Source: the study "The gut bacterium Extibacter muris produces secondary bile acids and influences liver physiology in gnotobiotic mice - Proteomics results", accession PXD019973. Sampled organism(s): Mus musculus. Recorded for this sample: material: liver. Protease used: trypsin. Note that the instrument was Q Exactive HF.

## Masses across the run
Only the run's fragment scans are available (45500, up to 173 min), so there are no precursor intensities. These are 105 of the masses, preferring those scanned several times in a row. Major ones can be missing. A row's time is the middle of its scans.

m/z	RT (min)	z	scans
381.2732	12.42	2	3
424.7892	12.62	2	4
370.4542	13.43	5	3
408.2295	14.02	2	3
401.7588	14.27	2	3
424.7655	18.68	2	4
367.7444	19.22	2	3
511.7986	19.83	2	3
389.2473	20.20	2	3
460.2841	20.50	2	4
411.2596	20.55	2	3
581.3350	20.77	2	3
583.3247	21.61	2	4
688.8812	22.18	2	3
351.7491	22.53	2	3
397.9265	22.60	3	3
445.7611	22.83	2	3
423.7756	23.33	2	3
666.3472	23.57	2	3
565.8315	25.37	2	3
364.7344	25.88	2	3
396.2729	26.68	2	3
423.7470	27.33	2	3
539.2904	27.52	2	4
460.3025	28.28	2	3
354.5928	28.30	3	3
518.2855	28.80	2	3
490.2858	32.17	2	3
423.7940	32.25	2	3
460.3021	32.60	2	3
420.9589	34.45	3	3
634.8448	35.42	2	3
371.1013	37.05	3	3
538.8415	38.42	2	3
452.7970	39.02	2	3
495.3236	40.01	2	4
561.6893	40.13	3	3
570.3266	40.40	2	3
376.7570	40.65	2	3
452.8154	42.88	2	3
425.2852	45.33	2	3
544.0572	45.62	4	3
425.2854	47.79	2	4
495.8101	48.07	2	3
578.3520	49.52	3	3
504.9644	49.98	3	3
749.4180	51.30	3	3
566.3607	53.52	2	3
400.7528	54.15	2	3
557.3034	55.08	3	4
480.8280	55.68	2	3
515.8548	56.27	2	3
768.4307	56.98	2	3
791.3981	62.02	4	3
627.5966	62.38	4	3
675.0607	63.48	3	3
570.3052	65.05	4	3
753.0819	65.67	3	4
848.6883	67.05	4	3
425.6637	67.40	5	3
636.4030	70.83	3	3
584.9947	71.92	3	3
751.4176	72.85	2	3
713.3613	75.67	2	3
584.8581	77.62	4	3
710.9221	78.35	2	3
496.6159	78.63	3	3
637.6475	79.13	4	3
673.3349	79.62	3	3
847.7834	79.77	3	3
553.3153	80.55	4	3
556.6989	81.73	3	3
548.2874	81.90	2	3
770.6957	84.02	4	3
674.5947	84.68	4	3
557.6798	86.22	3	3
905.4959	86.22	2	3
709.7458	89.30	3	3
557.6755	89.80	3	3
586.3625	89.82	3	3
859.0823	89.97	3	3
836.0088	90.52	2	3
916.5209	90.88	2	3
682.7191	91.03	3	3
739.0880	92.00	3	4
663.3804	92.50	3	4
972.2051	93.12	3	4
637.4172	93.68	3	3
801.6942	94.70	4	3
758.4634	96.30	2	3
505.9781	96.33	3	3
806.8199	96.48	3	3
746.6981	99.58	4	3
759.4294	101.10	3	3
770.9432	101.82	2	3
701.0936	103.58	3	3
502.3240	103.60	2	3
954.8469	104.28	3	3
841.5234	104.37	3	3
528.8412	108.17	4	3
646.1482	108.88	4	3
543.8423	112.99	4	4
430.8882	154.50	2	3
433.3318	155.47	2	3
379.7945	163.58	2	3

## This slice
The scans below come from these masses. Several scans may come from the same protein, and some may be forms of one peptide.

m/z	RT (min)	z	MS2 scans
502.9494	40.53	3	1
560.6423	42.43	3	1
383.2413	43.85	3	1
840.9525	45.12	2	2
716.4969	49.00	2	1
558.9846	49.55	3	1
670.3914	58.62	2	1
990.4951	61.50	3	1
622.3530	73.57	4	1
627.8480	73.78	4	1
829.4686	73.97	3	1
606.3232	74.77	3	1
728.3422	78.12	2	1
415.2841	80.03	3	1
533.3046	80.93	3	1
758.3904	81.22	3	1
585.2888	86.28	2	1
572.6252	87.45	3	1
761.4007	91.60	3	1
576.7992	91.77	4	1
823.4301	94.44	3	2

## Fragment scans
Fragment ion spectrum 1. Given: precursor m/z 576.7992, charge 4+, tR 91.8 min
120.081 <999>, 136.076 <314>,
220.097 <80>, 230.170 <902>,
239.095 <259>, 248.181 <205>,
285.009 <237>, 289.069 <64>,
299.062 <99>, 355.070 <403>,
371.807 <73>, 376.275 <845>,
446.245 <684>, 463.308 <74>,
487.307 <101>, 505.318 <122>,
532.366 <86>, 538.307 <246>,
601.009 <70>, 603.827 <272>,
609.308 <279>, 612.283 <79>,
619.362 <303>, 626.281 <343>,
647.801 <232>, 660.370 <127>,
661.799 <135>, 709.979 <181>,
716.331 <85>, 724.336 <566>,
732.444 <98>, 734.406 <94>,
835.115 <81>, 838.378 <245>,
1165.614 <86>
What each peak is: no ion series assigned
What it could be: not identified

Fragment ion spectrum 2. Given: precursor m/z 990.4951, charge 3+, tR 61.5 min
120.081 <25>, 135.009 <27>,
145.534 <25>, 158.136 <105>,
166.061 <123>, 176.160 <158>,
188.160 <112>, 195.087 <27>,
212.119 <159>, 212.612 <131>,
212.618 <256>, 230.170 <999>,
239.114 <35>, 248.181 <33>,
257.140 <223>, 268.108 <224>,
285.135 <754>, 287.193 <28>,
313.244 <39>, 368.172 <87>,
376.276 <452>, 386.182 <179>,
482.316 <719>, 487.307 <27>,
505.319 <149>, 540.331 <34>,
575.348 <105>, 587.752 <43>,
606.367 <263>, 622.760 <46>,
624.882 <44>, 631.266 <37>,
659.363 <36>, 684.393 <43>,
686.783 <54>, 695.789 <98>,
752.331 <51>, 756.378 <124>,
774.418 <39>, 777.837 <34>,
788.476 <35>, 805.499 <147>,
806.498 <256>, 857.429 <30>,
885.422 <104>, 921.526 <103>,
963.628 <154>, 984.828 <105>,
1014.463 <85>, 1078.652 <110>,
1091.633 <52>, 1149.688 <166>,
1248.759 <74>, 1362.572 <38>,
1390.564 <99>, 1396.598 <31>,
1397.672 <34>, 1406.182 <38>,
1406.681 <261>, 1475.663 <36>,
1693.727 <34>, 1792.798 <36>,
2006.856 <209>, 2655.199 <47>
What each peak is: 376.276 -> y(1) +K(+229.16), 505.319 -> y(2) +E, 606.367 -> y(3) +T, 963.628 -> y(4) +K(+229.16), 482.316 -> y(4)++, 1078.652 -> y(5) +D, 1149.688 -> y(6) +A, 575.348 -> y(6)++, 1248.759 -> y(7) +V, 624.882 -> y(7)++, 285.135 -> b(2) +FH, 386.182 -> b(3) +T, 756.378 -> b(6) +VRD, 885.422 -> b(7) +E, 1014.463 -> b(8) +E, 587.752 -> b(9)++ +C(+57.02), 631.266 -> b(10)++ +S, 1390.564 -> b(11) +E, 695.789 -> b(11)++, 752.331 -> b(12)++ +L, 2006.856 -> b(17), 487.307 -> y(2)-H2O, 368.172 -> b(3)-H2O, 622.760 -> b(10)-NH3++, 686.783 -> b(11)-H2O++, 257.140 -> a(2), 857.429 -> a(7), 1362.572 -> a(11), 984.828 -> prec-NH3+++, 239.114 -> internal-HT, 120.081 -> immonium F, 230.170 -> whole tag
What it could be:
1. FHTVRDEEC(+57.02)SELSMVADK(+229.16)TEK(+229.16) - 0.99

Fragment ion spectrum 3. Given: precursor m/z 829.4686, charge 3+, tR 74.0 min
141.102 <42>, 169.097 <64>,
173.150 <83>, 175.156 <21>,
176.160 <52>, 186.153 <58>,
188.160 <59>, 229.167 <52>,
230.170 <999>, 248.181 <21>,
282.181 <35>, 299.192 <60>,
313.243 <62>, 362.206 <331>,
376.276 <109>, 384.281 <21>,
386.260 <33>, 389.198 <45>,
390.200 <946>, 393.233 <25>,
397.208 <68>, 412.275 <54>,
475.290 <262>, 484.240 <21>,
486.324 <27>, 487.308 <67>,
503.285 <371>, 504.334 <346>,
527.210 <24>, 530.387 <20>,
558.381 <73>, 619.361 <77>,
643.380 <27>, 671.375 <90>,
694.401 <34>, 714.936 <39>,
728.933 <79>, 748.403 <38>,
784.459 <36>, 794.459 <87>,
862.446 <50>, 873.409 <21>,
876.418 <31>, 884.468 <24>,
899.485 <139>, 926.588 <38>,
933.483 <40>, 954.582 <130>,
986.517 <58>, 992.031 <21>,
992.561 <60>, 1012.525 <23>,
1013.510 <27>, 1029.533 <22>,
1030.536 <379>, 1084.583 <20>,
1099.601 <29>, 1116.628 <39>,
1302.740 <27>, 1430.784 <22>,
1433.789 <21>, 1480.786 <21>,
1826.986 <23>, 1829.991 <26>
What each peak is: 376.276 -> y(1) +K(+229.16), 504.334 -> y(2) +Q, 619.361 -> y(3) +D, 748.403 -> y(4) +E, 862.446 -> y(5) +N, 933.483 -> y(6) +A, 1030.536 -> y(7) +P, 694.401 -> y(8)++ +K(+229.16), 794.459 -> y(10)++ +SL, 992.561 -> y(14)++, 390.200 -> b(1) +(+229.16)-C(+57.02), 503.285 -> b(2) +I, 671.375 -> b(4) +PA, 784.459 -> b(5) +L, 899.485 -> b(6) +D, 986.517 -> b(7) +S, 1099.601 -> b(8) +L, 728.933 -> b(9)++ +K(+229.16), 992.031 -> b(14)++, 486.324 -> y(2)-H2O, 487.308 -> y(2)-NH3, 1012.525 -> y(7)-H2O, 1013.510 -> y(7)-NH3, 362.206 -> a(1), 475.290 -> a(2), 643.380 -> a(4), 141.102 -> internal-PA-CO, 169.097 -> internal-PA, 282.181 -> internal-IPA, 397.208 -> internal-PALD, 484.240 -> internal-PALDS, 527.210 -> internal-PANED, 558.381 -> internal-SLK(+229.16), 230.170 -> whole tag
What it could be:
1. (+229.16)-C(+57.02)IPALDSLK(+229.16)PANEDQK(+229.16) - 0.99

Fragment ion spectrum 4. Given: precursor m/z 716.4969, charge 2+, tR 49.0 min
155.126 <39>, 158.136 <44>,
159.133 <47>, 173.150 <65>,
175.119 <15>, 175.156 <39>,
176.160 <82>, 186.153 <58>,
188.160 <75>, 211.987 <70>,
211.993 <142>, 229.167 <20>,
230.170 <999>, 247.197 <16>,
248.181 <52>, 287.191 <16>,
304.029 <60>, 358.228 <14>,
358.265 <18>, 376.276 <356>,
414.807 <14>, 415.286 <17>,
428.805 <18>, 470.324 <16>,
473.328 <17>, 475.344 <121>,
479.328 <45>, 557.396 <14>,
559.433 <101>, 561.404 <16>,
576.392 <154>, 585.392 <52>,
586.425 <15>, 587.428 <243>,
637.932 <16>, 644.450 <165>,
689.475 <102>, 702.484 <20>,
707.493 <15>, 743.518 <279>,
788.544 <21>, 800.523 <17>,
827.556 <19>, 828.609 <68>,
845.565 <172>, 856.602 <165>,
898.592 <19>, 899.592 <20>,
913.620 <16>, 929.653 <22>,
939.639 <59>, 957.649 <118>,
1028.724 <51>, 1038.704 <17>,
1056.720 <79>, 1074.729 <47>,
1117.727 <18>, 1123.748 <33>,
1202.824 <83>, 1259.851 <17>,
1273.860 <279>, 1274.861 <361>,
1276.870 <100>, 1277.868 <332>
What each peak is: 376.276 -> y(1) +K(+229.16), 475.344 -> y(2) +V, 576.392 -> y(3) +T, 689.475 -> y(4) +I, 788.544 -> y(5) +V, 845.565 -> y(6) +G, 587.428 -> b(1) +(+229.16)-K(+229.16), 644.450 -> b(2) +G, 743.518 -> b(3) +V, 856.602 -> b(4) +I, 428.805 -> b(4)++, 957.649 -> b(5) +T, 479.328 -> b(5)++, 1056.720 -> b(6) +V, 358.265 -> y(1)-H2O, 827.556 -> y(6)-H2O, 939.639 -> b(5)-H2O, 470.324 -> b(5)-H2O++, 1038.704 -> b(6)-H2O, 559.433 -> a(1), 828.609 -> a(4), 929.653 -> a(5), 1028.724 -> a(6), 707.493 -> prec-H2O++, 230.170 -> whole tag
What it could be:
1. (+229.16)-K(+229.16)GVITVK(+229.16) - 0.99

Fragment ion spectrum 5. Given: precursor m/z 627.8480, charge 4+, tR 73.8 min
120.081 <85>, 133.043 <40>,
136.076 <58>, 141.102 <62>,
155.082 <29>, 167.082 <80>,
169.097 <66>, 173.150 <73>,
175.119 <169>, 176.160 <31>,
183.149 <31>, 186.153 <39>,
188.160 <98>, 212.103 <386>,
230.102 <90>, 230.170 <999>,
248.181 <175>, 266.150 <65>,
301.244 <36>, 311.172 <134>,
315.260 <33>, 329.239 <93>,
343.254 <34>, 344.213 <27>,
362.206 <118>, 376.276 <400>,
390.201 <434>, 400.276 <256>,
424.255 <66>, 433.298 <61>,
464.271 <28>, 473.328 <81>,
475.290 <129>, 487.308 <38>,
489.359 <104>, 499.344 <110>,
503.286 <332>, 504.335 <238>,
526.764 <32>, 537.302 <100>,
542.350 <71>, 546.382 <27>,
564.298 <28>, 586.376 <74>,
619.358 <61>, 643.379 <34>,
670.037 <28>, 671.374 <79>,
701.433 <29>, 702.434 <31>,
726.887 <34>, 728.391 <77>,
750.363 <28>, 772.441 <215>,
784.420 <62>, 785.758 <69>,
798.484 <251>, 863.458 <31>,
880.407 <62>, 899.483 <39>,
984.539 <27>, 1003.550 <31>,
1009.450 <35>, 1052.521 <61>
Compared with scan 3, this peptide measures about 21.98 Da heavier. The peaks in common include scan 3's b(1), b(2), b(4), b(6), y(1), y(2) and y(3). Moved by the same mass, divided by the ion's charge: that scan's y(7) to 1052.521, y(14)++ to 1003.550.
What each peak is: 376.276 -> y(1) +K(+229.16), 504.335 -> y(2) +Q, 619.358 -> y(3) +D, 1052.521 -> y(7), 526.764 -> y(7)++, 537.302 -> y(10)+++ +SLK(+229.16), 1003.550 -> y(14)++, 390.201 -> b(1) +(+229.16)-C(+57.02), 503.286 -> b(2) +I, 671.374 -> b(4) +PA, 899.483 -> b(6) +LD, 487.308 -> y(2)-NH3, 362.206 -> a(1), 475.290 -> a(2), 643.379 -> a(4), 133.043 -> immonium C(cam), 230.170 -> whole tag
What it could be:
1. (+229.16)-C(+57.02)IPALDSLK(+229.16)PANEDQK(+229.16) with a sodium ion in place of a proton (+21.982 Da); the site is not settled - 0.90

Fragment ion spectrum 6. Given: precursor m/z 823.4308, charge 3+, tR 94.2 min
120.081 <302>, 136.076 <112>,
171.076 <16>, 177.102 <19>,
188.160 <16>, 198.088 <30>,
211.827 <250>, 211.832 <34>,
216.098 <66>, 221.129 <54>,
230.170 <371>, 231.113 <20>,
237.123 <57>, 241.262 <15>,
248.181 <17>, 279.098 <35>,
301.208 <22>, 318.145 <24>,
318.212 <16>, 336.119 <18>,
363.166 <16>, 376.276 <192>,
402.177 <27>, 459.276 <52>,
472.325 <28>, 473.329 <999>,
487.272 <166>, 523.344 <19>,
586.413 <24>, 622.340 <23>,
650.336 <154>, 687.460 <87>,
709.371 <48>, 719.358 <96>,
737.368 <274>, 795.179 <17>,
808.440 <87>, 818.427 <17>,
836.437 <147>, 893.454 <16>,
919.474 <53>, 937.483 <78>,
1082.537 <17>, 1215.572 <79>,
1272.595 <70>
What each peak is: 376.276 -> y(1) +K(+229.16), 473.329 -> y(2) +P, 586.413 -> y(3) +I, 687.460 -> y(4) +T, 301.208 -> b(1) +(+229.16)-A, 487.272 -> b(3) +GE, 650.336 -> b(4) +Y, 737.368 -> b(5) +S, 836.437 -> b(6) +V, 937.483 -> b(7) +T, 1215.572 -> b(9) +YD, 1272.595 -> b(10) +G, 719.358 -> b(5)-H2O, 818.427 -> b(6)-H2O, 919.474 -> b(7)-H2O, 1082.537 -> b(8)-H2O, 459.276 -> a(3), 622.340 -> a(4), 709.371 -> a(5), 808.440 -> a(6), 198.088 -> internal-NT-H2O, 216.098 -> internal-NT, 279.098 -> internal-YD, 336.119 -> internal-YDG, 363.166 -> internal-FNT, 120.081 -> immonium F, 136.076 -> immonium Y, 230.170 -> whole tag
What it could be:
1. (+229.16)-AGEYSVTYDGFNTFTIPK(+229.16) - 0.99

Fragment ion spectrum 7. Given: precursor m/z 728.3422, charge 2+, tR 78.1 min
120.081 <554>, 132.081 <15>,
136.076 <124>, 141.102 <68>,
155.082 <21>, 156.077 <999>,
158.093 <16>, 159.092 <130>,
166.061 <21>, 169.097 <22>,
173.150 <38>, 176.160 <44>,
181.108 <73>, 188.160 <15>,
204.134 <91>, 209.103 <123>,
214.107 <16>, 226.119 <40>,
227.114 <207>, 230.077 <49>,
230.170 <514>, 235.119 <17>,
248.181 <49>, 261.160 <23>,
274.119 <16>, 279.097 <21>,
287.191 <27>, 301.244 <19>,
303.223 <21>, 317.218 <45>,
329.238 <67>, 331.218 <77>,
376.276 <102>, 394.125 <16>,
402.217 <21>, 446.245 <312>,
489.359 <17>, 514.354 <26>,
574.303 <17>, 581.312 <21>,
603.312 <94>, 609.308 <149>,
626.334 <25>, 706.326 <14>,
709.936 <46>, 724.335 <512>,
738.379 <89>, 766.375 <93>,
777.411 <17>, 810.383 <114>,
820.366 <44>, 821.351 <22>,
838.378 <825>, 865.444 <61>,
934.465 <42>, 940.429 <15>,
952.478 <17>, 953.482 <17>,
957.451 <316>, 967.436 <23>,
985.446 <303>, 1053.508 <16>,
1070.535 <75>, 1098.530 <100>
What each peak is: 156.077 -> y(1) +H, 227.114 -> y(2) +A, 331.218 -> b(1) +(+229.16)-T, 446.245 -> b(2) +D, 609.308 -> b(3) +Y, 724.335 -> b(4) +D, 838.378 -> b(5) +N, 985.446 -> b(6) +F, 1098.530 -> b(7) +L, 209.103 -> y(2)-H2O, 706.326 -> b(4)-H2O, 820.366 -> b(5)-H2O, 821.351 -> b(5)-NH3, 967.436 -> b(6)-H2O, 303.223 -> a(1), 581.312 -> a(3), 810.383 -> a(5), 957.451 -> a(6), 1070.535 -> a(7), 230.077 -> internal-DN, 261.160 -> internal-FL, 279.097 -> internal-DY, 394.125 -> internal-DYD, 120.081 -> immonium F, 136.076 -> immonium Y, 230.170 -> whole tag
What it could be:
1. (+229.16)-TDYDNFLMAH - 0.99

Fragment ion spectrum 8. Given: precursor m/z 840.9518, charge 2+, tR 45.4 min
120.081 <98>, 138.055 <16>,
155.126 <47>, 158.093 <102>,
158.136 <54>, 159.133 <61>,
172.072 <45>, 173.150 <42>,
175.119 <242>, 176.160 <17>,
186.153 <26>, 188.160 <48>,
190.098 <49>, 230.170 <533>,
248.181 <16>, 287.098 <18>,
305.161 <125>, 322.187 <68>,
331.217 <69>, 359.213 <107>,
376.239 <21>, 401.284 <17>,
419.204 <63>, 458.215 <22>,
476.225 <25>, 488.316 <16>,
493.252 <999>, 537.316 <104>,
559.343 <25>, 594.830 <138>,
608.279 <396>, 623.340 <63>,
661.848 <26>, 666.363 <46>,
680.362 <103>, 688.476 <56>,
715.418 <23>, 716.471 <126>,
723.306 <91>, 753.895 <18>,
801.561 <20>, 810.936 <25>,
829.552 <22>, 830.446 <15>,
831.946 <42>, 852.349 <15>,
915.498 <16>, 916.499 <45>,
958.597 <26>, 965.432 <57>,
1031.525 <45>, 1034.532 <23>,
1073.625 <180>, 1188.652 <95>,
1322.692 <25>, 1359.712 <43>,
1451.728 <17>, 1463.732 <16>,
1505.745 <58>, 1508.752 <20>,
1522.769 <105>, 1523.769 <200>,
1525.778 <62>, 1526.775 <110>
What each peak is: 175.119 -> y(1) +R, 322.187 -> y(2) +F, 493.252 -> y(4) +GN, 608.279 -> y(5) +N(+0.98), 723.306 -> y(6) +D, 852.349 -> y(7) +E, 965.432 -> y(8) +I, 1322.692 -> y(9) +K(+229.16), 661.848 -> y(9)++, 359.213 -> b(1) +(+229.16)-E, 716.471 -> b(2) +K(+229.16), 829.552 -> b(3) +I, 958.597 -> b(4) +E, 1073.625 -> b(5) +D, 537.316 -> b(5)++, 1188.652 -> b(6) +N(+0.98), 594.830 -> b(6)++, 623.340 -> b(7)++ +G, 1359.712 -> b(8) +N, 680.362 -> b(8)++, 753.895 -> b(9)++ +F, 158.093 -> y(1)-NH3, 305.161 -> y(2)-NH3, 419.204 -> y(3)-NH3, 476.225 -> y(4)-NH3, 331.217 -> a(1), 688.476 -> a(2), 801.561 -> a(3), 831.946 -> prec-H2O++, 172.072 -> internal-GN, 287.098 -> internal-N(+0.98)GN, 715.418 -> internal-K(+229.16)IED, 120.081 -> immonium F, 230.170 -> whole tag
What it could be:
1. (+229.16)-EK(+229.16)IEDN(+0.98)GNFR - 0.99

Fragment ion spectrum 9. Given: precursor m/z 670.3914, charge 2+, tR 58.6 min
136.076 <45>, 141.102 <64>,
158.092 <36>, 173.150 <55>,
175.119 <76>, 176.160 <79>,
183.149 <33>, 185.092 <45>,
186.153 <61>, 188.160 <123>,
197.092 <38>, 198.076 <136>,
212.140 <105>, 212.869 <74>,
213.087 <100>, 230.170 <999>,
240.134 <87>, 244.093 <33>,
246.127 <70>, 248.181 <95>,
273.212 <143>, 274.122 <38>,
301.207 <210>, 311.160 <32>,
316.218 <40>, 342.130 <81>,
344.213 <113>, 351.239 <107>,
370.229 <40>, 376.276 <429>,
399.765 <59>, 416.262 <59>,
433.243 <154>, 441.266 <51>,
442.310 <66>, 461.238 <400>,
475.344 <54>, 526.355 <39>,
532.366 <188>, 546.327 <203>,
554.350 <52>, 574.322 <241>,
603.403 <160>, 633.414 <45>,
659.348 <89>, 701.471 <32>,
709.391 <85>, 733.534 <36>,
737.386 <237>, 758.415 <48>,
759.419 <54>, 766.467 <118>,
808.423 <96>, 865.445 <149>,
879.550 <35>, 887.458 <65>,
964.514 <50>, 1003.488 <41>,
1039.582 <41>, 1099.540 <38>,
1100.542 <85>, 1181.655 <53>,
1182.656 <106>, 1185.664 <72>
What each peak is: 376.276 -> y(1) +K(+229.16), 475.344 -> y(2) +V, 532.366 -> y(3) +G, 603.403 -> y(4) +A, 766.467 -> y(5) +Y, 879.550 -> y(6) +L, 1039.582 -> y(7) +C(+57.02), 301.207 -> b(1) +(+229.16)-A, 461.238 -> b(2) +C(+57.02), 574.322 -> b(3) +L, 737.386 -> b(4) +Y, 808.423 -> b(5) +A, 865.445 -> b(6) +G, 964.514 -> b(7) +V, 273.212 -> a(1), 433.243 -> a(2), 546.327 -> a(3), 709.391 -> a(4), 246.127 -> internal-C(+57.02)L-CO, 274.122 -> internal-C(+57.02)L, 136.076 -> immonium Y, 230.170 -> whole tag
What it could be:
1. (+229.16)-AC(+57.02)LYAGVK(+229.16) - 0.99

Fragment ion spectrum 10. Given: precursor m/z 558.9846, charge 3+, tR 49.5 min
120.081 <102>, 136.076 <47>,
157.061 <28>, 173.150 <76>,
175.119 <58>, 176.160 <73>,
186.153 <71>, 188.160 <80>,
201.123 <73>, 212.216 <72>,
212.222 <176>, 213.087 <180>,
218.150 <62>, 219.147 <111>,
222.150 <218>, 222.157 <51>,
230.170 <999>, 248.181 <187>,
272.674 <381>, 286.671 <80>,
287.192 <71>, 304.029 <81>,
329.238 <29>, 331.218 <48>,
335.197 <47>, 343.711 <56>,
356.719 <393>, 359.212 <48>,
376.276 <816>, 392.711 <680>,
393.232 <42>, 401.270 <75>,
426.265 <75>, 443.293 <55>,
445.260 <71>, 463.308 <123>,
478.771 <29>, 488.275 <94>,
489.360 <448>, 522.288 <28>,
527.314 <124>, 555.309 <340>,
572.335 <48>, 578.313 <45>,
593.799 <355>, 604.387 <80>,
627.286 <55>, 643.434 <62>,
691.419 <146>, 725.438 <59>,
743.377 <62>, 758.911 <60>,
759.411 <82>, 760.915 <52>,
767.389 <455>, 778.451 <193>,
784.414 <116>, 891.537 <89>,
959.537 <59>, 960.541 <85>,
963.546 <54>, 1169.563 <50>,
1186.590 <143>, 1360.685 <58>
What each peak is: 376.276 -> y(1) +K(+229.16), 489.360 -> y(2) +I, 604.387 -> y(3) +D, 691.419 -> y(4) +S, 778.451 -> y(5) +S, 891.537 -> y(6) +L, 287.192 -> b(1) +(+229.16)-G, 443.293 -> b(2) +R, 222.150 -> b(2)++, 572.335 -> b(3) +E, 286.671 -> b(3)++, 335.197 -> b(4)++ +P, 784.414 -> b(5) +D, 392.711 -> b(5)++, 1186.590 -> b(9), 593.799 -> b(9)++, 426.265 -> b(2)-NH3, 555.309 -> b(3)-NH3, 767.389 -> b(5)-NH3, 1169.563 -> b(9)-NH3, 201.123 -> internal-LS, 213.087 -> internal-PD, 230.170 -> whole tag
What it could be:
1. (+229.16)-GREPDLSSDIK(+229.16) - 0.99

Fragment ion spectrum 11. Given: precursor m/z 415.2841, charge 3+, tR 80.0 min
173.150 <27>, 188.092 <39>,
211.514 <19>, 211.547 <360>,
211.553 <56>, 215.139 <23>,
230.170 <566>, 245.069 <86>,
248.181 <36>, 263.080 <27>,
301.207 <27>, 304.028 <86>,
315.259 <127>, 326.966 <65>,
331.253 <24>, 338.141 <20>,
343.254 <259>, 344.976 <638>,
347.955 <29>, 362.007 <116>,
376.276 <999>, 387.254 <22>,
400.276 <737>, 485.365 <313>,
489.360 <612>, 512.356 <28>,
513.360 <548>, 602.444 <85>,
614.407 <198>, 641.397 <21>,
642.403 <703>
What each peak is: 376.276 -> y(1) +K(+229.16), 489.360 -> y(2) +I, 602.444 -> y(3) +I, 343.254 -> b(1) +(+229.16)-I, 400.276 -> b(2) +G, 513.360 -> b(3) +I, 642.403 -> b(4) +E, 315.259 -> a(1), 485.365 -> a(3), 614.407 -> a(4), 230.170 -> whole tag
What it could be:
1. (+229.16)-IGIEIIK(+229.16) - 0.98

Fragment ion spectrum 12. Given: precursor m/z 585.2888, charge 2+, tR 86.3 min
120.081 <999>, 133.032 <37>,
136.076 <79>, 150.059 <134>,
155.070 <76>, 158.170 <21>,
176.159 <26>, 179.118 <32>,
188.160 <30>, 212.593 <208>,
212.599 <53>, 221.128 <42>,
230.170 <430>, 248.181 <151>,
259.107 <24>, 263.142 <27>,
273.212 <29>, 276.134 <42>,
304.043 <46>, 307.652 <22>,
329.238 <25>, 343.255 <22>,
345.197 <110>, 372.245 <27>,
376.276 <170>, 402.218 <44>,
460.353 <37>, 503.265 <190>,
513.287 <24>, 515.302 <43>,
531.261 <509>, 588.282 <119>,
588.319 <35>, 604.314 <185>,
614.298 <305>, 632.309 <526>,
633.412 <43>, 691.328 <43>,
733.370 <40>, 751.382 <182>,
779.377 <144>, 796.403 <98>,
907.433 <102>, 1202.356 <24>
What each peak is: 150.059 -> y(1) +M, 263.142 -> y(2) +L, 345.197 -> b(1) +(+229.16)-D, 402.218 -> b(2) +G, 531.261 -> b(3) +E, 632.309 -> b(4) +T, 779.377 -> b(5) +F, 907.433 -> b(6) +Q, 614.298 -> b(4)-H2O, 503.265 -> a(3), 604.314 -> a(4), 751.382 -> a(5), 276.134 -> internal-FQ, 120.081 -> immonium F, 230.170 -> whole tag
What it could be:
1. (+229.16)-DGETFQLM - 0.99

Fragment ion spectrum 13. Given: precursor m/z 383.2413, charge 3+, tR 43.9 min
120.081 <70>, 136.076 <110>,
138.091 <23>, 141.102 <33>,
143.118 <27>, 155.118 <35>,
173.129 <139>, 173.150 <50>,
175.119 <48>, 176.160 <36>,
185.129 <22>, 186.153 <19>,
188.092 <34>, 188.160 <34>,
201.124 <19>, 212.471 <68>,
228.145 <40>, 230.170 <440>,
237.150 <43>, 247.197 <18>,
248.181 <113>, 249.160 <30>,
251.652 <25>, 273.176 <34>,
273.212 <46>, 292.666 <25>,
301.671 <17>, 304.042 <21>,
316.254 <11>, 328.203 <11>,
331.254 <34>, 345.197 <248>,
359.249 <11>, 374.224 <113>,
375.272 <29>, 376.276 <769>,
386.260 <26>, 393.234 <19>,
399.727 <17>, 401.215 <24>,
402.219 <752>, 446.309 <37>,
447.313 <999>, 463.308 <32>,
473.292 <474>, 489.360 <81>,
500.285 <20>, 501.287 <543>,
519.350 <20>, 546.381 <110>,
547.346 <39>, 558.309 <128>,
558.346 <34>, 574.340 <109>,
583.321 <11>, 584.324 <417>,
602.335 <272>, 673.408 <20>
What each peak is: 376.276 -> y(1) +K(+229.16), 447.313 -> y(2) +A, 546.381 -> y(3) +V, 345.197 -> b(1) +(+229.16)-D, 402.219 -> b(2) +G, 501.287 -> b(3) +V, 602.335 -> b(4) +T, 359.249 -> y(1)-NH3, 584.324 -> b(4)-H2O, 374.224 -> a(2), 473.292 -> a(3), 574.340 -> a(4), 173.129 -> internal-VT-CO, 201.124 -> internal-VT, 230.170 -> whole tag
What it could be:
1. (+229.16)-DGVTVAK(+229.16) - 0.99

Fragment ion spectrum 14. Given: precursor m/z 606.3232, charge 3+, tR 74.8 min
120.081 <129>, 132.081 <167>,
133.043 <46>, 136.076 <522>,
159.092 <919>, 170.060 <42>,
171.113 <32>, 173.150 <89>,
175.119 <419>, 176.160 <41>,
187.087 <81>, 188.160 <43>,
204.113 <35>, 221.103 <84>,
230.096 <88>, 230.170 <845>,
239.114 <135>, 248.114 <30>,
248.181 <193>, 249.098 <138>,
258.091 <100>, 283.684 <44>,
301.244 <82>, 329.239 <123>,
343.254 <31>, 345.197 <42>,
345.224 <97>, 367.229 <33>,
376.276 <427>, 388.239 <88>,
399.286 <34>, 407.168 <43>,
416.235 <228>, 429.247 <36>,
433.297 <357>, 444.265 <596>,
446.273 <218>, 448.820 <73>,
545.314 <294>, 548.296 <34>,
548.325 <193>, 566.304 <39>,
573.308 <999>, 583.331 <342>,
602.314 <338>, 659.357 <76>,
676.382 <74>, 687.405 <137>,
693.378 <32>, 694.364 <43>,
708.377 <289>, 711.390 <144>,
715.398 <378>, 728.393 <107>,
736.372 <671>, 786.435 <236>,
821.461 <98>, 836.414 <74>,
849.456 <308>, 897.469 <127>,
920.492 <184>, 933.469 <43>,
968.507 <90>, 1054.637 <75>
What each peak is: 175.119 -> y(1) +R, 345.224 -> y(3) +GL, 446.273 -> y(4) +T, 583.331 -> y(5) +H, 711.390 -> y(6) +Q, 897.469 -> y(7) +W, 968.507 -> y(8) +A, 329.239 -> b(1) +(+229.16)-V, 444.265 -> b(2) +D, 573.308 -> b(3) +E, 736.372 -> b(4) +Y, 849.456 -> b(5) +L, 920.492 -> b(6) +A, 429.247 -> y(4)-NH3, 566.304 -> y(5)-NH3, 693.378 -> y(6)-H2O, 694.364 -> y(6)-NH3, 301.244 -> a(1), 545.314 -> a(3), 708.377 -> a(4), 821.461 -> a(5), 171.113 -> internal-GL, 221.103 -> internal-HT-H2O, 239.114 -> internal-HT, 136.076 -> immonium Y, 159.092 -> immonium W, 230.170 -> whole tag
What it could be:
1. (+229.16)-VDEYLAWQHTGLR - 0.99

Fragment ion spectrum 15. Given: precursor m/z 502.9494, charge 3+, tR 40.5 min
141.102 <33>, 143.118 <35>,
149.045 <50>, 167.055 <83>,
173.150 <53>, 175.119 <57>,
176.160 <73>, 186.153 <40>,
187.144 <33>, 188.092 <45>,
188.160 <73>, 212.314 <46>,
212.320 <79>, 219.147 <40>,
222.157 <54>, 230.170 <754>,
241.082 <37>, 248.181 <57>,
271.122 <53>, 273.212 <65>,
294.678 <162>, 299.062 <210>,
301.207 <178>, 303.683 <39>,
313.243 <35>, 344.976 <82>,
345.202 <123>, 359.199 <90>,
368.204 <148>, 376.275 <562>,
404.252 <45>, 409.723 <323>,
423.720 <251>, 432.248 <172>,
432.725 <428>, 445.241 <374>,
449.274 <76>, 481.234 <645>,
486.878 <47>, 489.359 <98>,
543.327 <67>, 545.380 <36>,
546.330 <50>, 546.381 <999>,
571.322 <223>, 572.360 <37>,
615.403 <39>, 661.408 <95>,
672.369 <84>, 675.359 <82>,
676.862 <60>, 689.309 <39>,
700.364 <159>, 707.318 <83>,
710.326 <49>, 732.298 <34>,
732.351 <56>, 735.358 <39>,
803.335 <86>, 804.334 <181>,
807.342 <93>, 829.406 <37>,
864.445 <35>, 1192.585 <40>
What each peak is: 376.275 -> y(1) +K(+229.16), 489.359 -> y(2) +L, 546.381 -> y(3) +G, 661.408 -> y(4) +N(+0.98), 301.207 -> b(1) +(+229.16)-A, 432.248 -> b(2) +M, 294.678 -> b(3)++ +R, 359.199 -> b(4)++ +E, 423.720 -> b(5)++ +E, 481.234 -> b(6)++ +N(+0.98), 571.322 -> b(3)-NH3, 700.364 -> b(4)-NH3, 829.406 -> b(5)-NH3, 273.212 -> a(1), 404.252 -> a(2), 230.170 -> whole tag
What it could be:
1. (+229.16)-AMREEN(+0.98)GLK(+229.16) - 0.99

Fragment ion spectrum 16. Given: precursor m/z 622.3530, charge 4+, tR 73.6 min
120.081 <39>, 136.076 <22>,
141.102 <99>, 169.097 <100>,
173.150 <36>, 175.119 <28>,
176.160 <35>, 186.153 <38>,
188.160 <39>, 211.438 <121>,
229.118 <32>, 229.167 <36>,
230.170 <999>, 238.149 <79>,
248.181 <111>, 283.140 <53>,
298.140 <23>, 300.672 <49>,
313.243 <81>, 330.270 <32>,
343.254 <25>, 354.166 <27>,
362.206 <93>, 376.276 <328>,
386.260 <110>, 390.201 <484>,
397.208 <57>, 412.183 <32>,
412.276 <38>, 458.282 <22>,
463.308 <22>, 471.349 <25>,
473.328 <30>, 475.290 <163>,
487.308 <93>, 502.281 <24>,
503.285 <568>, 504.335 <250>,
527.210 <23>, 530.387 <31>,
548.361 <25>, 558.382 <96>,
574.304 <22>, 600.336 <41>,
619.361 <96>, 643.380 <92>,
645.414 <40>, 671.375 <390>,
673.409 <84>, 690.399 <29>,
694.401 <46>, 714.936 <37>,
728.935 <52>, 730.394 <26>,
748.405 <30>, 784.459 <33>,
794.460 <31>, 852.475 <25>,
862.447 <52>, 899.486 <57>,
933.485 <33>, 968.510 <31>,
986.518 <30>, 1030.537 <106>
The same neutral mass as scan 3, at another charge and at about the same time. Shared peaks include scan 3's y(2), y(3), y(4), y(5), y(6), y(7), y(8)++ and y(10)++.
What each peak is: 376.276 -> y(1) +K(+229.16), 504.335 -> y(2) +Q, 619.361 -> y(3) +D, 748.405 -> y(4) +E, 862.447 -> y(5) +N, 933.485 -> y(6) +A, 1030.537 -> y(7) +P, 694.401 -> y(8)++ +K(+229.16), 794.460 -> y(10)++ +SL, 390.201 -> b(1) +(+229.16)-C(+57.02), 503.285 -> b(2) +I, 600.336 -> b(3) +P, 671.375 -> b(4) +A, 784.459 -> b(5) +L, 899.486 -> b(6) +D, 986.518 -> b(7) +S, 728.935 -> b(9)++ +LK(+229.16), 487.308 -> y(2)-NH3, 730.394 -> y(4)-H2O, 968.510 -> b(7)-H2O, 362.206 -> a(1), 475.290 -> a(2), 643.380 -> a(4), 141.102 -> internal-PA-CO, 169.097 -> internal-PA, 229.118 -> internal-LD, 283.140 -> internal-PAN, 397.208 -> internal-PALD, 412.183 -> internal-PANE, 471.349 -> internal-LK(+229.16), 527.210 -> internal-PANED, 558.382 -> internal-SLK(+229.16), 673.409 -> internal-DSLK(+229.16), 230.170 -> whole tag
What it could be:
1. (+229.16)-C(+57.02)IPALDSLK(+229.16)PANEDQK(+229.16) - 0.99

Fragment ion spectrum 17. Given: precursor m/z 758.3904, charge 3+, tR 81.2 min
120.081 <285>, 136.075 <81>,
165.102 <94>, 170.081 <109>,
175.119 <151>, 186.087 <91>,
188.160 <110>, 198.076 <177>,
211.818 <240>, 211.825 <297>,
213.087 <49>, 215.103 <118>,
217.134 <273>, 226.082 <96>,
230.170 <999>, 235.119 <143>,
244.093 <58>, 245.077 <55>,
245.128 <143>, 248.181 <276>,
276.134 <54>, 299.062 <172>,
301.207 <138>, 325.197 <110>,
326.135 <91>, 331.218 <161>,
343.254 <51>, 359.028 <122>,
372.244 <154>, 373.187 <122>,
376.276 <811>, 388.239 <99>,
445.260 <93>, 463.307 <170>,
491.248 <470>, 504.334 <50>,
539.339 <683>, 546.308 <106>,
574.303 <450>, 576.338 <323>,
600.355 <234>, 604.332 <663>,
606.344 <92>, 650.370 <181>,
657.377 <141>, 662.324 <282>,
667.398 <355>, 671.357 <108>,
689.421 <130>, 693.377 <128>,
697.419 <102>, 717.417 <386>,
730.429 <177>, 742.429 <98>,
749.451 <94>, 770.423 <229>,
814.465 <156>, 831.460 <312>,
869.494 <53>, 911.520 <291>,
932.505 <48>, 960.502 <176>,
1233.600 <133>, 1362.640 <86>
What each peak is: 376.276 -> y(1) +K(+229.16), 539.339 -> y(2) +Y, 667.398 -> y(3) +Q, 814.465 -> y(4) +F, 911.520 -> y(5) +P, 331.218 -> b(1) +(+229.16)-T, 491.248 -> b(2) +C(+57.02), 604.332 -> b(3) +L, 717.417 -> b(4) +L, 831.460 -> b(5) +N, 960.502 -> b(6) +E, 1233.600 -> b(9) +TGD, 1362.640 -> b(10) +E, 650.370 -> y(3)-NH3, 576.338 -> a(3), 689.421 -> a(4), 932.505 -> a(6), 217.134 -> internal-PF-CO, 226.082 -> internal-NE-H2O, 244.093 -> internal-NE, 245.077 -> internal-DE, 245.128 -> internal-PF, 276.134 -> internal-FQ, 373.187 -> internal-PFQ, 120.081 -> immonium F, 136.075 -> immonium Y, 230.170 -> whole tag
What it could be:
1. (+229.16)-TC(+57.02)LLNETGDEPFQYK(+229.16) - 0.99

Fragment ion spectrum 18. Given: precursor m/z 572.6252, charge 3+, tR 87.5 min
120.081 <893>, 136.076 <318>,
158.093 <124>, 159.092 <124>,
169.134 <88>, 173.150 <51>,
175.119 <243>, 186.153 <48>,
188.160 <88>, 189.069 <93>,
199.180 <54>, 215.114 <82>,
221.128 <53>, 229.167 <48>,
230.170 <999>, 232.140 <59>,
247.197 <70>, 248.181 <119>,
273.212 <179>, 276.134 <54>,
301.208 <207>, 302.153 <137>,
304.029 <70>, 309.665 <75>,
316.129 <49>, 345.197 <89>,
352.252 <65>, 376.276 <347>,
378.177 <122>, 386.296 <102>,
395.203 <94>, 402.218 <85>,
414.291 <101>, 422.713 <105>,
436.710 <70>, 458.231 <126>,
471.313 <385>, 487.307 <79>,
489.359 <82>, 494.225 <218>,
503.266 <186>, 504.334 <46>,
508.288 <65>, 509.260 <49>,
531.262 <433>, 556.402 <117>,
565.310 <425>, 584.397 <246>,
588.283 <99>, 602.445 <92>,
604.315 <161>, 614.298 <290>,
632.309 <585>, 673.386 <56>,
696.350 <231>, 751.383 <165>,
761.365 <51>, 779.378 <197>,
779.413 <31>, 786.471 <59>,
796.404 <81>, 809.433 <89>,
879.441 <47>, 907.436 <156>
Compared with scan 12, the neutral mass is about 546.29 Da heavier. Shared peaks include that scan's b(1), b(2), b(3), b(4), b(5) and b(6). Shifted by that mass: that scan's y(1) to 696.350 (y(6) here), y(2) to 809.433 (y(7) here).
What each peak is: 175.119 -> y(1) +R, 232.140 -> y(2) +G, 395.203 -> y(3) +Y, 508.288 -> y(4) +L, 565.310 -> y(5) +G, 696.350 -> y(6) +M, 809.433 -> y(7) +L, 345.197 -> b(1) +(+229.16)-D, 402.218 -> b(2) +G, 531.262 -> b(3) +E, 632.309 -> b(4) +T, 779.378 -> b(5) +F, 907.436 -> b(6) +Q, 158.093 -> y(1)-NH3, 215.114 -> y(2)-NH3, 378.177 -> y(3)-NH3, 614.298 -> b(4)-H2O, 761.365 -> b(5)-H2O, 503.266 -> a(3), 604.315 -> a(4), 751.383 -> a(5), 879.441 -> a(6), 189.069 -> internal-MG, 276.134 -> internal-FQ, 302.153 -> internal-LMG, 120.081 -> immonium F, 136.076 -> immonium Y, 230.170 -> whole tag
What it could be:
1. (+229.16)-DGETFQLMGLYGR - 0.99

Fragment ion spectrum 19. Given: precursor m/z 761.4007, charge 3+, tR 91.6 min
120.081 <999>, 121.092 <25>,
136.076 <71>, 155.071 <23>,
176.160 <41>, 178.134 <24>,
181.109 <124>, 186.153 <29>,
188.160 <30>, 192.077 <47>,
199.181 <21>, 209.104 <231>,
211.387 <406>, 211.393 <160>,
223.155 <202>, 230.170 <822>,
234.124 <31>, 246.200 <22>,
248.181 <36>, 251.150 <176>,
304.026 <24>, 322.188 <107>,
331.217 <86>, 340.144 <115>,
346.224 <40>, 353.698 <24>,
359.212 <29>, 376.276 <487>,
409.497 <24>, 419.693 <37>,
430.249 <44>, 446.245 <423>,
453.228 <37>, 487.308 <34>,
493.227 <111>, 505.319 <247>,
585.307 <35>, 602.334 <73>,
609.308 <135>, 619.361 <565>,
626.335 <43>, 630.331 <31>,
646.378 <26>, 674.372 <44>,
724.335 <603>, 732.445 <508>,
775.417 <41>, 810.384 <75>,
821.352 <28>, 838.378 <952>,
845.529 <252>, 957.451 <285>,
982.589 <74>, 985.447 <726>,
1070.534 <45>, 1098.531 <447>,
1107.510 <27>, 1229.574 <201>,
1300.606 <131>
Relative to scan 7, this peptide measures about 826.51 Da heavier. Recurring here: that scan's b(1), b(2), b(3), b(4), b(5), b(6) and b(7). Moved by the same mass: that scan's y(1) to 982.589 (y(6) here).
What each peak is: 376.276 -> y(1) +K(+229.16), 505.319 -> y(2) +E, 619.361 -> y(3) +N, 732.445 -> y(4) +I, 845.529 -> y(5) +L, 982.589 -> y(6) +H, 331.217 -> b(1) +(+229.16)-T, 446.245 -> b(2) +D, 609.308 -> b(3) +Y, 724.335 -> b(4) +D, 838.378 -> b(5) +N, 985.447 -> b(6) +F, 1098.531 -> b(7) +L, 1229.574 -> b(8) +M, 1300.606 -> b(9) +A, 487.308 -> y(2)-H2O, 602.334 -> y(3)-NH3, 821.352 -> b(5)-NH3, 810.384 -> a(5), 957.451 -> a(6), 1070.534 -> a(7), 181.109 -> internal-AH-CO, 209.104 -> internal-AH, 223.155 -> internal-HL-CO, 251.150 -> internal-HL, 322.188 -> internal-AHL, 340.144 -> internal-MAH, 453.228 -> internal-LMAH, 120.081 -> immonium F, 136.076 -> immonium Y, 230.170 -> whole tag
What it could be:
1. (+229.16)-TDYDNFLMAHLINEK(+229.16) - 0.99

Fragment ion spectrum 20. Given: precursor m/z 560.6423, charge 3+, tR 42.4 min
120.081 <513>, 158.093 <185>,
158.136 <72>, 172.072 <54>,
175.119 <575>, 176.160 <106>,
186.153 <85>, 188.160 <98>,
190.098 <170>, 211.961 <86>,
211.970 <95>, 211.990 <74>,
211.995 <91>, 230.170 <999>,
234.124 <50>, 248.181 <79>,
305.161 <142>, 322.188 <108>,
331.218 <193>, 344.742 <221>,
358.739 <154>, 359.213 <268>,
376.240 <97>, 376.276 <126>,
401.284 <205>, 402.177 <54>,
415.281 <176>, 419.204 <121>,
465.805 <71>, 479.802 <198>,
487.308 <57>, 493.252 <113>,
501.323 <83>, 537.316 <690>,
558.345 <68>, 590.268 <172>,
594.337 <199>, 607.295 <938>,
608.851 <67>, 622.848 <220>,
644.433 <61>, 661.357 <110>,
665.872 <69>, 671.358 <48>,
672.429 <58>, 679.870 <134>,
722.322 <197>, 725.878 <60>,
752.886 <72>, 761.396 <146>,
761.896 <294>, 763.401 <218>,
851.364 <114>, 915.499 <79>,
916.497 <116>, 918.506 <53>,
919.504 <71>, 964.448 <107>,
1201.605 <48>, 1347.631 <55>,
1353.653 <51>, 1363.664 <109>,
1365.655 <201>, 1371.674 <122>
Against scan 8, this peptide measures about 0.98 Da lighter. Recurring here: that scan's b(1), b(5)++, y(1), y(2) and y(4). Shifted by that mass, divided by the ion's charge: scan 8's b(6)++ to 594.337, b(7)++ to 622.848, b(8)++ to 679.870, y(5) to 607.295, y(6) to 722.322.
What each peak is: 175.119 -> y(1) +R, 322.188 -> y(2) +F, 493.252 -> y(4) +GN, 607.295 -> y(5) +N, 722.322 -> y(6) +D, 851.364 -> y(7) +E, 964.448 -> y(8) +I, 661.357 -> y(9)++ +K(+229.16), 359.213 -> b(1) +(+229.16)-E, 358.739 -> b(2)++ +K(+229.16), 415.281 -> b(3)++ +I, 479.802 -> b(4)++ +E, 537.316 -> b(5)++ +D, 594.337 -> b(6)++ +N, 622.848 -> b(7)++ +G, 679.870 -> b(8)++ +N, 158.093 -> y(1)-NH3, 305.161 -> y(2)-NH3, 419.204 -> y(3)-NH3, 590.268 -> y(5)-NH3, 671.358 -> b(8)-NH3++, 331.218 -> a(1), 172.072 -> internal-NG, 120.081 -> immonium F, 230.170 -> whole tag
What it could be:
1. (+229.16)-EK(+229.16)IEDNGNFR - 0.99

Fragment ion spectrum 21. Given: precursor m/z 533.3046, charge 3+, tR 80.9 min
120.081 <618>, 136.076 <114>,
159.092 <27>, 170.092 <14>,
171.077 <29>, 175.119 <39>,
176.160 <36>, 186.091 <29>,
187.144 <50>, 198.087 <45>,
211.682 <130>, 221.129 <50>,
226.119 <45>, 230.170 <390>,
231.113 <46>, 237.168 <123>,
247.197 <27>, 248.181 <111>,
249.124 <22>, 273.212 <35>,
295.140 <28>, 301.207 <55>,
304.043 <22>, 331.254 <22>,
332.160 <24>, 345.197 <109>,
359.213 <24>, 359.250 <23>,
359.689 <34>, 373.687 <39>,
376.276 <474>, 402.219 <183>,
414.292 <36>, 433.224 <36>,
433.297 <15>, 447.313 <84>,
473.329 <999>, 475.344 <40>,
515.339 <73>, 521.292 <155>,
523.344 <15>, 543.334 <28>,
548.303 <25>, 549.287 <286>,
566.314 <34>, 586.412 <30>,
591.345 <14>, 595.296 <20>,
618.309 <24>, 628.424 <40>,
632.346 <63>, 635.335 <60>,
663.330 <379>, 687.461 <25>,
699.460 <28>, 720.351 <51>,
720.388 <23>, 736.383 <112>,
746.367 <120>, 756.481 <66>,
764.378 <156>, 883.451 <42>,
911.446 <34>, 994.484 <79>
Relative to scan 6, this peptide measures about 870.38 Da lighter. The peaks in common include that scan's y(1), y(2), y(3) and y(4). Shifted by that mass: that scan's b(9) to 345.197 (b(1) here), b(10) to 402.219 (b(2) here).
What each peak is: 376.276 -> y(1) +K(+229.16), 473.329 -> y(2) +P, 237.168 -> y(2)++, 586.412 -> y(3) +I, 687.461 -> y(4) +T, 345.197 -> b(1) +(+229.16)-D, 402.219 -> b(2) +G, 549.287 -> b(3) +F, 663.330 -> b(4) +N, 764.378 -> b(5) +T, 911.446 -> b(6) +F, 359.250 -> y(1)-NH3, 746.367 -> b(5)-H2O, 994.484 -> b(7)-H2O, 521.292 -> a(3), 635.335 -> a(4), 736.383 -> a(5), 883.451 -> a(6), 221.129 -> internal-TF-CO, 231.113 -> internal-TF-H2O, 249.124 -> internal-TF, 120.081 -> immonium F, 230.170 -> whole tag
What it could be:
1. (+229.16)-DGFNTFTIPK(+229.16) - 0.99

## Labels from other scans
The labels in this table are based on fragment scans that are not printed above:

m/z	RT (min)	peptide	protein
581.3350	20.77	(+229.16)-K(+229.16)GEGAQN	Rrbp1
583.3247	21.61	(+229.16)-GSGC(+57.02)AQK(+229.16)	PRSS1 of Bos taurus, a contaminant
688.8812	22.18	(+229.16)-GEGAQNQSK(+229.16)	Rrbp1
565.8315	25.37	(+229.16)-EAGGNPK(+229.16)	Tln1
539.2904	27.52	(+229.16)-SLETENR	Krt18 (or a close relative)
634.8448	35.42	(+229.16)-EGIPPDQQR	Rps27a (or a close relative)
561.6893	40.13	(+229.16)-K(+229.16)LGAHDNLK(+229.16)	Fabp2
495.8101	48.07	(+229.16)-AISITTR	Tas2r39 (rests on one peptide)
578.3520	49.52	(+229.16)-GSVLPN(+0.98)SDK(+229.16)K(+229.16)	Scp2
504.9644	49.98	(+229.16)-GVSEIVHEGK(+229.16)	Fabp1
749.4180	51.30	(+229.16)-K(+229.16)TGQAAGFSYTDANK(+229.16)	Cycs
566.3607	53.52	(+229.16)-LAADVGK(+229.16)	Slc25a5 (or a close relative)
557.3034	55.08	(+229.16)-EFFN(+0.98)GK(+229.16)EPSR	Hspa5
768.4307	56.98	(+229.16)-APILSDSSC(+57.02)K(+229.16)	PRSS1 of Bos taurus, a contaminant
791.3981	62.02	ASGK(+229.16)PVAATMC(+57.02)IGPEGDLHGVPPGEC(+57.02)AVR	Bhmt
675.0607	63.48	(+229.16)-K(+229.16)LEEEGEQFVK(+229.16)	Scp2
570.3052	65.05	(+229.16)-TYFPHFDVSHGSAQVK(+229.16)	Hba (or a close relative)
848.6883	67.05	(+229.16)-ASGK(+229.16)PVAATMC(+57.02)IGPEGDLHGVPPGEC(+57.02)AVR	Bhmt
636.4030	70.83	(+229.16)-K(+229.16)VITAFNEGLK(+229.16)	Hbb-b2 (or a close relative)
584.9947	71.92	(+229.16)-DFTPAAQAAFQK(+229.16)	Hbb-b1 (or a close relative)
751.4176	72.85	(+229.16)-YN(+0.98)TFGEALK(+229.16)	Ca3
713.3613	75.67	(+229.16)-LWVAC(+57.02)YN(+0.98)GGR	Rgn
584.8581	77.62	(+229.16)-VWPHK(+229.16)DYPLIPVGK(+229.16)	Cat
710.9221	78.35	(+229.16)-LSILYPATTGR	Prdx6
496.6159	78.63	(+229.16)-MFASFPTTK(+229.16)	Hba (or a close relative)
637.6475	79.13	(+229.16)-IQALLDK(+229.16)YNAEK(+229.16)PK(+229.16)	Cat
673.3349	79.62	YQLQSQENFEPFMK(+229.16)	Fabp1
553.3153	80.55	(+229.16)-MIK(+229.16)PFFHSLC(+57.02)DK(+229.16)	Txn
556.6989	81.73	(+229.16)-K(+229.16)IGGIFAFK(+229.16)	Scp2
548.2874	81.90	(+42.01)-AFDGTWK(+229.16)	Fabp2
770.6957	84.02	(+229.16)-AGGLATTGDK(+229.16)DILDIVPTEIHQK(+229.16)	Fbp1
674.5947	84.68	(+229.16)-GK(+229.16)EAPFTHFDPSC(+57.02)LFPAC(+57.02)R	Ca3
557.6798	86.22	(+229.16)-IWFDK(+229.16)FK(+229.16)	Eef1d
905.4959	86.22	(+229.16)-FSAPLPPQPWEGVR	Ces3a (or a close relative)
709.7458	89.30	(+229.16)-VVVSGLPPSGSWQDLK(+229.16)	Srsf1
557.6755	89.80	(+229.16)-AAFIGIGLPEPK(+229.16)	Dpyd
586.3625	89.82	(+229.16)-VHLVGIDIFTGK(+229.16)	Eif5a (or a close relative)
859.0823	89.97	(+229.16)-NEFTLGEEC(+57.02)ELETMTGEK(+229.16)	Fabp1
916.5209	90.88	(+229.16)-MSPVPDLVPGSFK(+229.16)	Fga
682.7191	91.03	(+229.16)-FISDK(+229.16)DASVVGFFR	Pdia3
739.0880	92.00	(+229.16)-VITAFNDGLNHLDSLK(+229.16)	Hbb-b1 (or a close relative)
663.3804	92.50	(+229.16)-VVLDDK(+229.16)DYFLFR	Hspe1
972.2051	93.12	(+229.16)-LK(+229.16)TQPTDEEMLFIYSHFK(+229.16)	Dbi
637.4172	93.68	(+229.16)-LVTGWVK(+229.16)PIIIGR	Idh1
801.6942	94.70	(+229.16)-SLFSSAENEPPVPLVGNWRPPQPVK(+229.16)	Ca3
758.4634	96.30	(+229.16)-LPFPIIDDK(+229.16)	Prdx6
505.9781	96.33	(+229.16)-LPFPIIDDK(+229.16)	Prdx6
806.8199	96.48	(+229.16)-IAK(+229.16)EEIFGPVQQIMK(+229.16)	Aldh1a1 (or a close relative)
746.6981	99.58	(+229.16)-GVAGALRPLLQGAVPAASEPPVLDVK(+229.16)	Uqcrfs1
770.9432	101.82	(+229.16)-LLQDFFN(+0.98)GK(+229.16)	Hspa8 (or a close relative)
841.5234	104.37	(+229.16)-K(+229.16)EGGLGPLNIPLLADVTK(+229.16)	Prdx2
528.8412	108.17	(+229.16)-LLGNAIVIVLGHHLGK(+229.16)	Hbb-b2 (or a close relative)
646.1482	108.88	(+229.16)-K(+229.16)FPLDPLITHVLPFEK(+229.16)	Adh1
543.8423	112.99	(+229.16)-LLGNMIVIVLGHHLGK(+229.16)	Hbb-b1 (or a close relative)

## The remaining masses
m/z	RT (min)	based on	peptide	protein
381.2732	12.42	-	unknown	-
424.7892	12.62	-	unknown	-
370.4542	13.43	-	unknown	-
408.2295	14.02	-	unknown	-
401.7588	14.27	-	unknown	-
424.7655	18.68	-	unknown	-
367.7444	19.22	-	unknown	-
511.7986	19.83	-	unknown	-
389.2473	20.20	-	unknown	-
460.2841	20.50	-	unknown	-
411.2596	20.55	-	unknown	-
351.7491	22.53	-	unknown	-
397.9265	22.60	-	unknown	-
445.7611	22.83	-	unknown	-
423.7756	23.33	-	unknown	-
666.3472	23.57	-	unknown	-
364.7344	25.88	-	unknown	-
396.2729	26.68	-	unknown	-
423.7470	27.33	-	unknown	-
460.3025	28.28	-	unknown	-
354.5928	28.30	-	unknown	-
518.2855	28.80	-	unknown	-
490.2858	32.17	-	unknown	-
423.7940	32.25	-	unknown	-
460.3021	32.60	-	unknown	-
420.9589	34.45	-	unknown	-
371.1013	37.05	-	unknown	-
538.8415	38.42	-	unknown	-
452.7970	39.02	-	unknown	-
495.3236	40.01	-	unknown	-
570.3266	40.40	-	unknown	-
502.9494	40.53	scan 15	(+229.16)-AMREEN(+0.98)GLK(+229.16)	Glul
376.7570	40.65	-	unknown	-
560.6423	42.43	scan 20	(+229.16)-EK(+229.16)IEDNGNFR	Mup11 (or a close relative)
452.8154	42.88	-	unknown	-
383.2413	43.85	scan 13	(+229.16)-DGVTVAK(+229.16)	Hspd1
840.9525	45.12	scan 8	(+229.16)-EK(+229.16)IEDN(+0.98)GNFR	Mup11 (or a close relative)
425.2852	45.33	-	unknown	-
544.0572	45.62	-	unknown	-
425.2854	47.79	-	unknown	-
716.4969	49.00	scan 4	(+229.16)-K(+229.16)GVITVK(+229.16)	Hspd1
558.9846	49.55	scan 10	(+229.16)-GREPDLSSDIK(+229.16)	Mup11 (or a close relative)
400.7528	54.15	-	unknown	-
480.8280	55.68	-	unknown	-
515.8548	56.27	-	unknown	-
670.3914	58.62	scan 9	(+229.16)-AC(+57.02)LYAGVK(+229.16)	Glul
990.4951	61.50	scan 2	FHTVRDEEC(+57.02)SELSMVADK(+229.16)TEK(+229.16)	Mup11 (or a close relative)
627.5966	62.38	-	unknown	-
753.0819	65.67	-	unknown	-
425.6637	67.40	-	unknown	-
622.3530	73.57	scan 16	(+229.16)-C(+57.02)IPALDSLK(+229.16)PANEDQK(+229.16)	Hspd1
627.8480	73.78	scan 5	(+229.16)-C(+57.02)IPALDSLK(+229.16)PANEDQK(+229.16), carrying a sodium ion in place of a proton (+21.982 Da) at an undetermined site	Hspd1
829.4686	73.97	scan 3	(+229.16)-C(+57.02)IPALDSLK(+229.16)PANEDQK(+229.16)	Hspd1
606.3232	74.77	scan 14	(+229.16)-VDEYLAWQHTGLR	Gstt1
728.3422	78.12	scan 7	(+229.16)-TDYDNFLMAH	Mup11 (or a close relative)
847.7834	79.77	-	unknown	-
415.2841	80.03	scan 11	(+229.16)-IGIEIIK(+229.16)	Hspd1
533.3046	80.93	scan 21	(+229.16)-DGFNTFTIPK(+229.16)	Mup11 (or a close relative)
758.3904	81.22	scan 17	(+229.16)-TC(+57.02)LLNETGDEPFQYK(+229.16)	Glul
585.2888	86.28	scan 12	(+229.16)-DGETFQLM	Mup11 (or a close relative)
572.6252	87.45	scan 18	(+229.16)-DGETFQLMGLYGR	Mup11 (or a close relative)
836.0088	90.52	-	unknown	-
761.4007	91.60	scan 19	(+229.16)-TDYDNFLMAHLINEK(+229.16)	Mup11 (or a close relative)
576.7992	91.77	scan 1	unknown	-
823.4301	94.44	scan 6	(+229.16)-AGEYSVTYDGFNTFTIPK(+229.16)	Mup11 (or a close relative)
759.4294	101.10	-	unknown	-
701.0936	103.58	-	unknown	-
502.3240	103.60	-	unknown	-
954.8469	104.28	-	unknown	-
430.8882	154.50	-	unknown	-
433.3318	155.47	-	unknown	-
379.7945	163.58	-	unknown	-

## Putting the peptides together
- Scans 2, 6, 7, 8, 10, 12, 18, 19, 20 and 21: 9 peptides of Major urinary protein 11 (Mup11, P04938). These scans cover residues 49-58 and 75-150 of its 181 residues. Each could also come from a close relative.
- Scans 3, 4, 5, 11, 13 and 16: 4 peptides of 60 kDa heat shock protein, mitochondrial (Hspd1, P63038). These scans cover residues 76-82, 196-202 and 447-469 of its 573 residues.
- Scans 9, 15 and 17: 3 peptides of Glutamine synthetase (Glul, P15105). These scans cover residues 182-189, 260-268 and 358-372 of its 373 residues.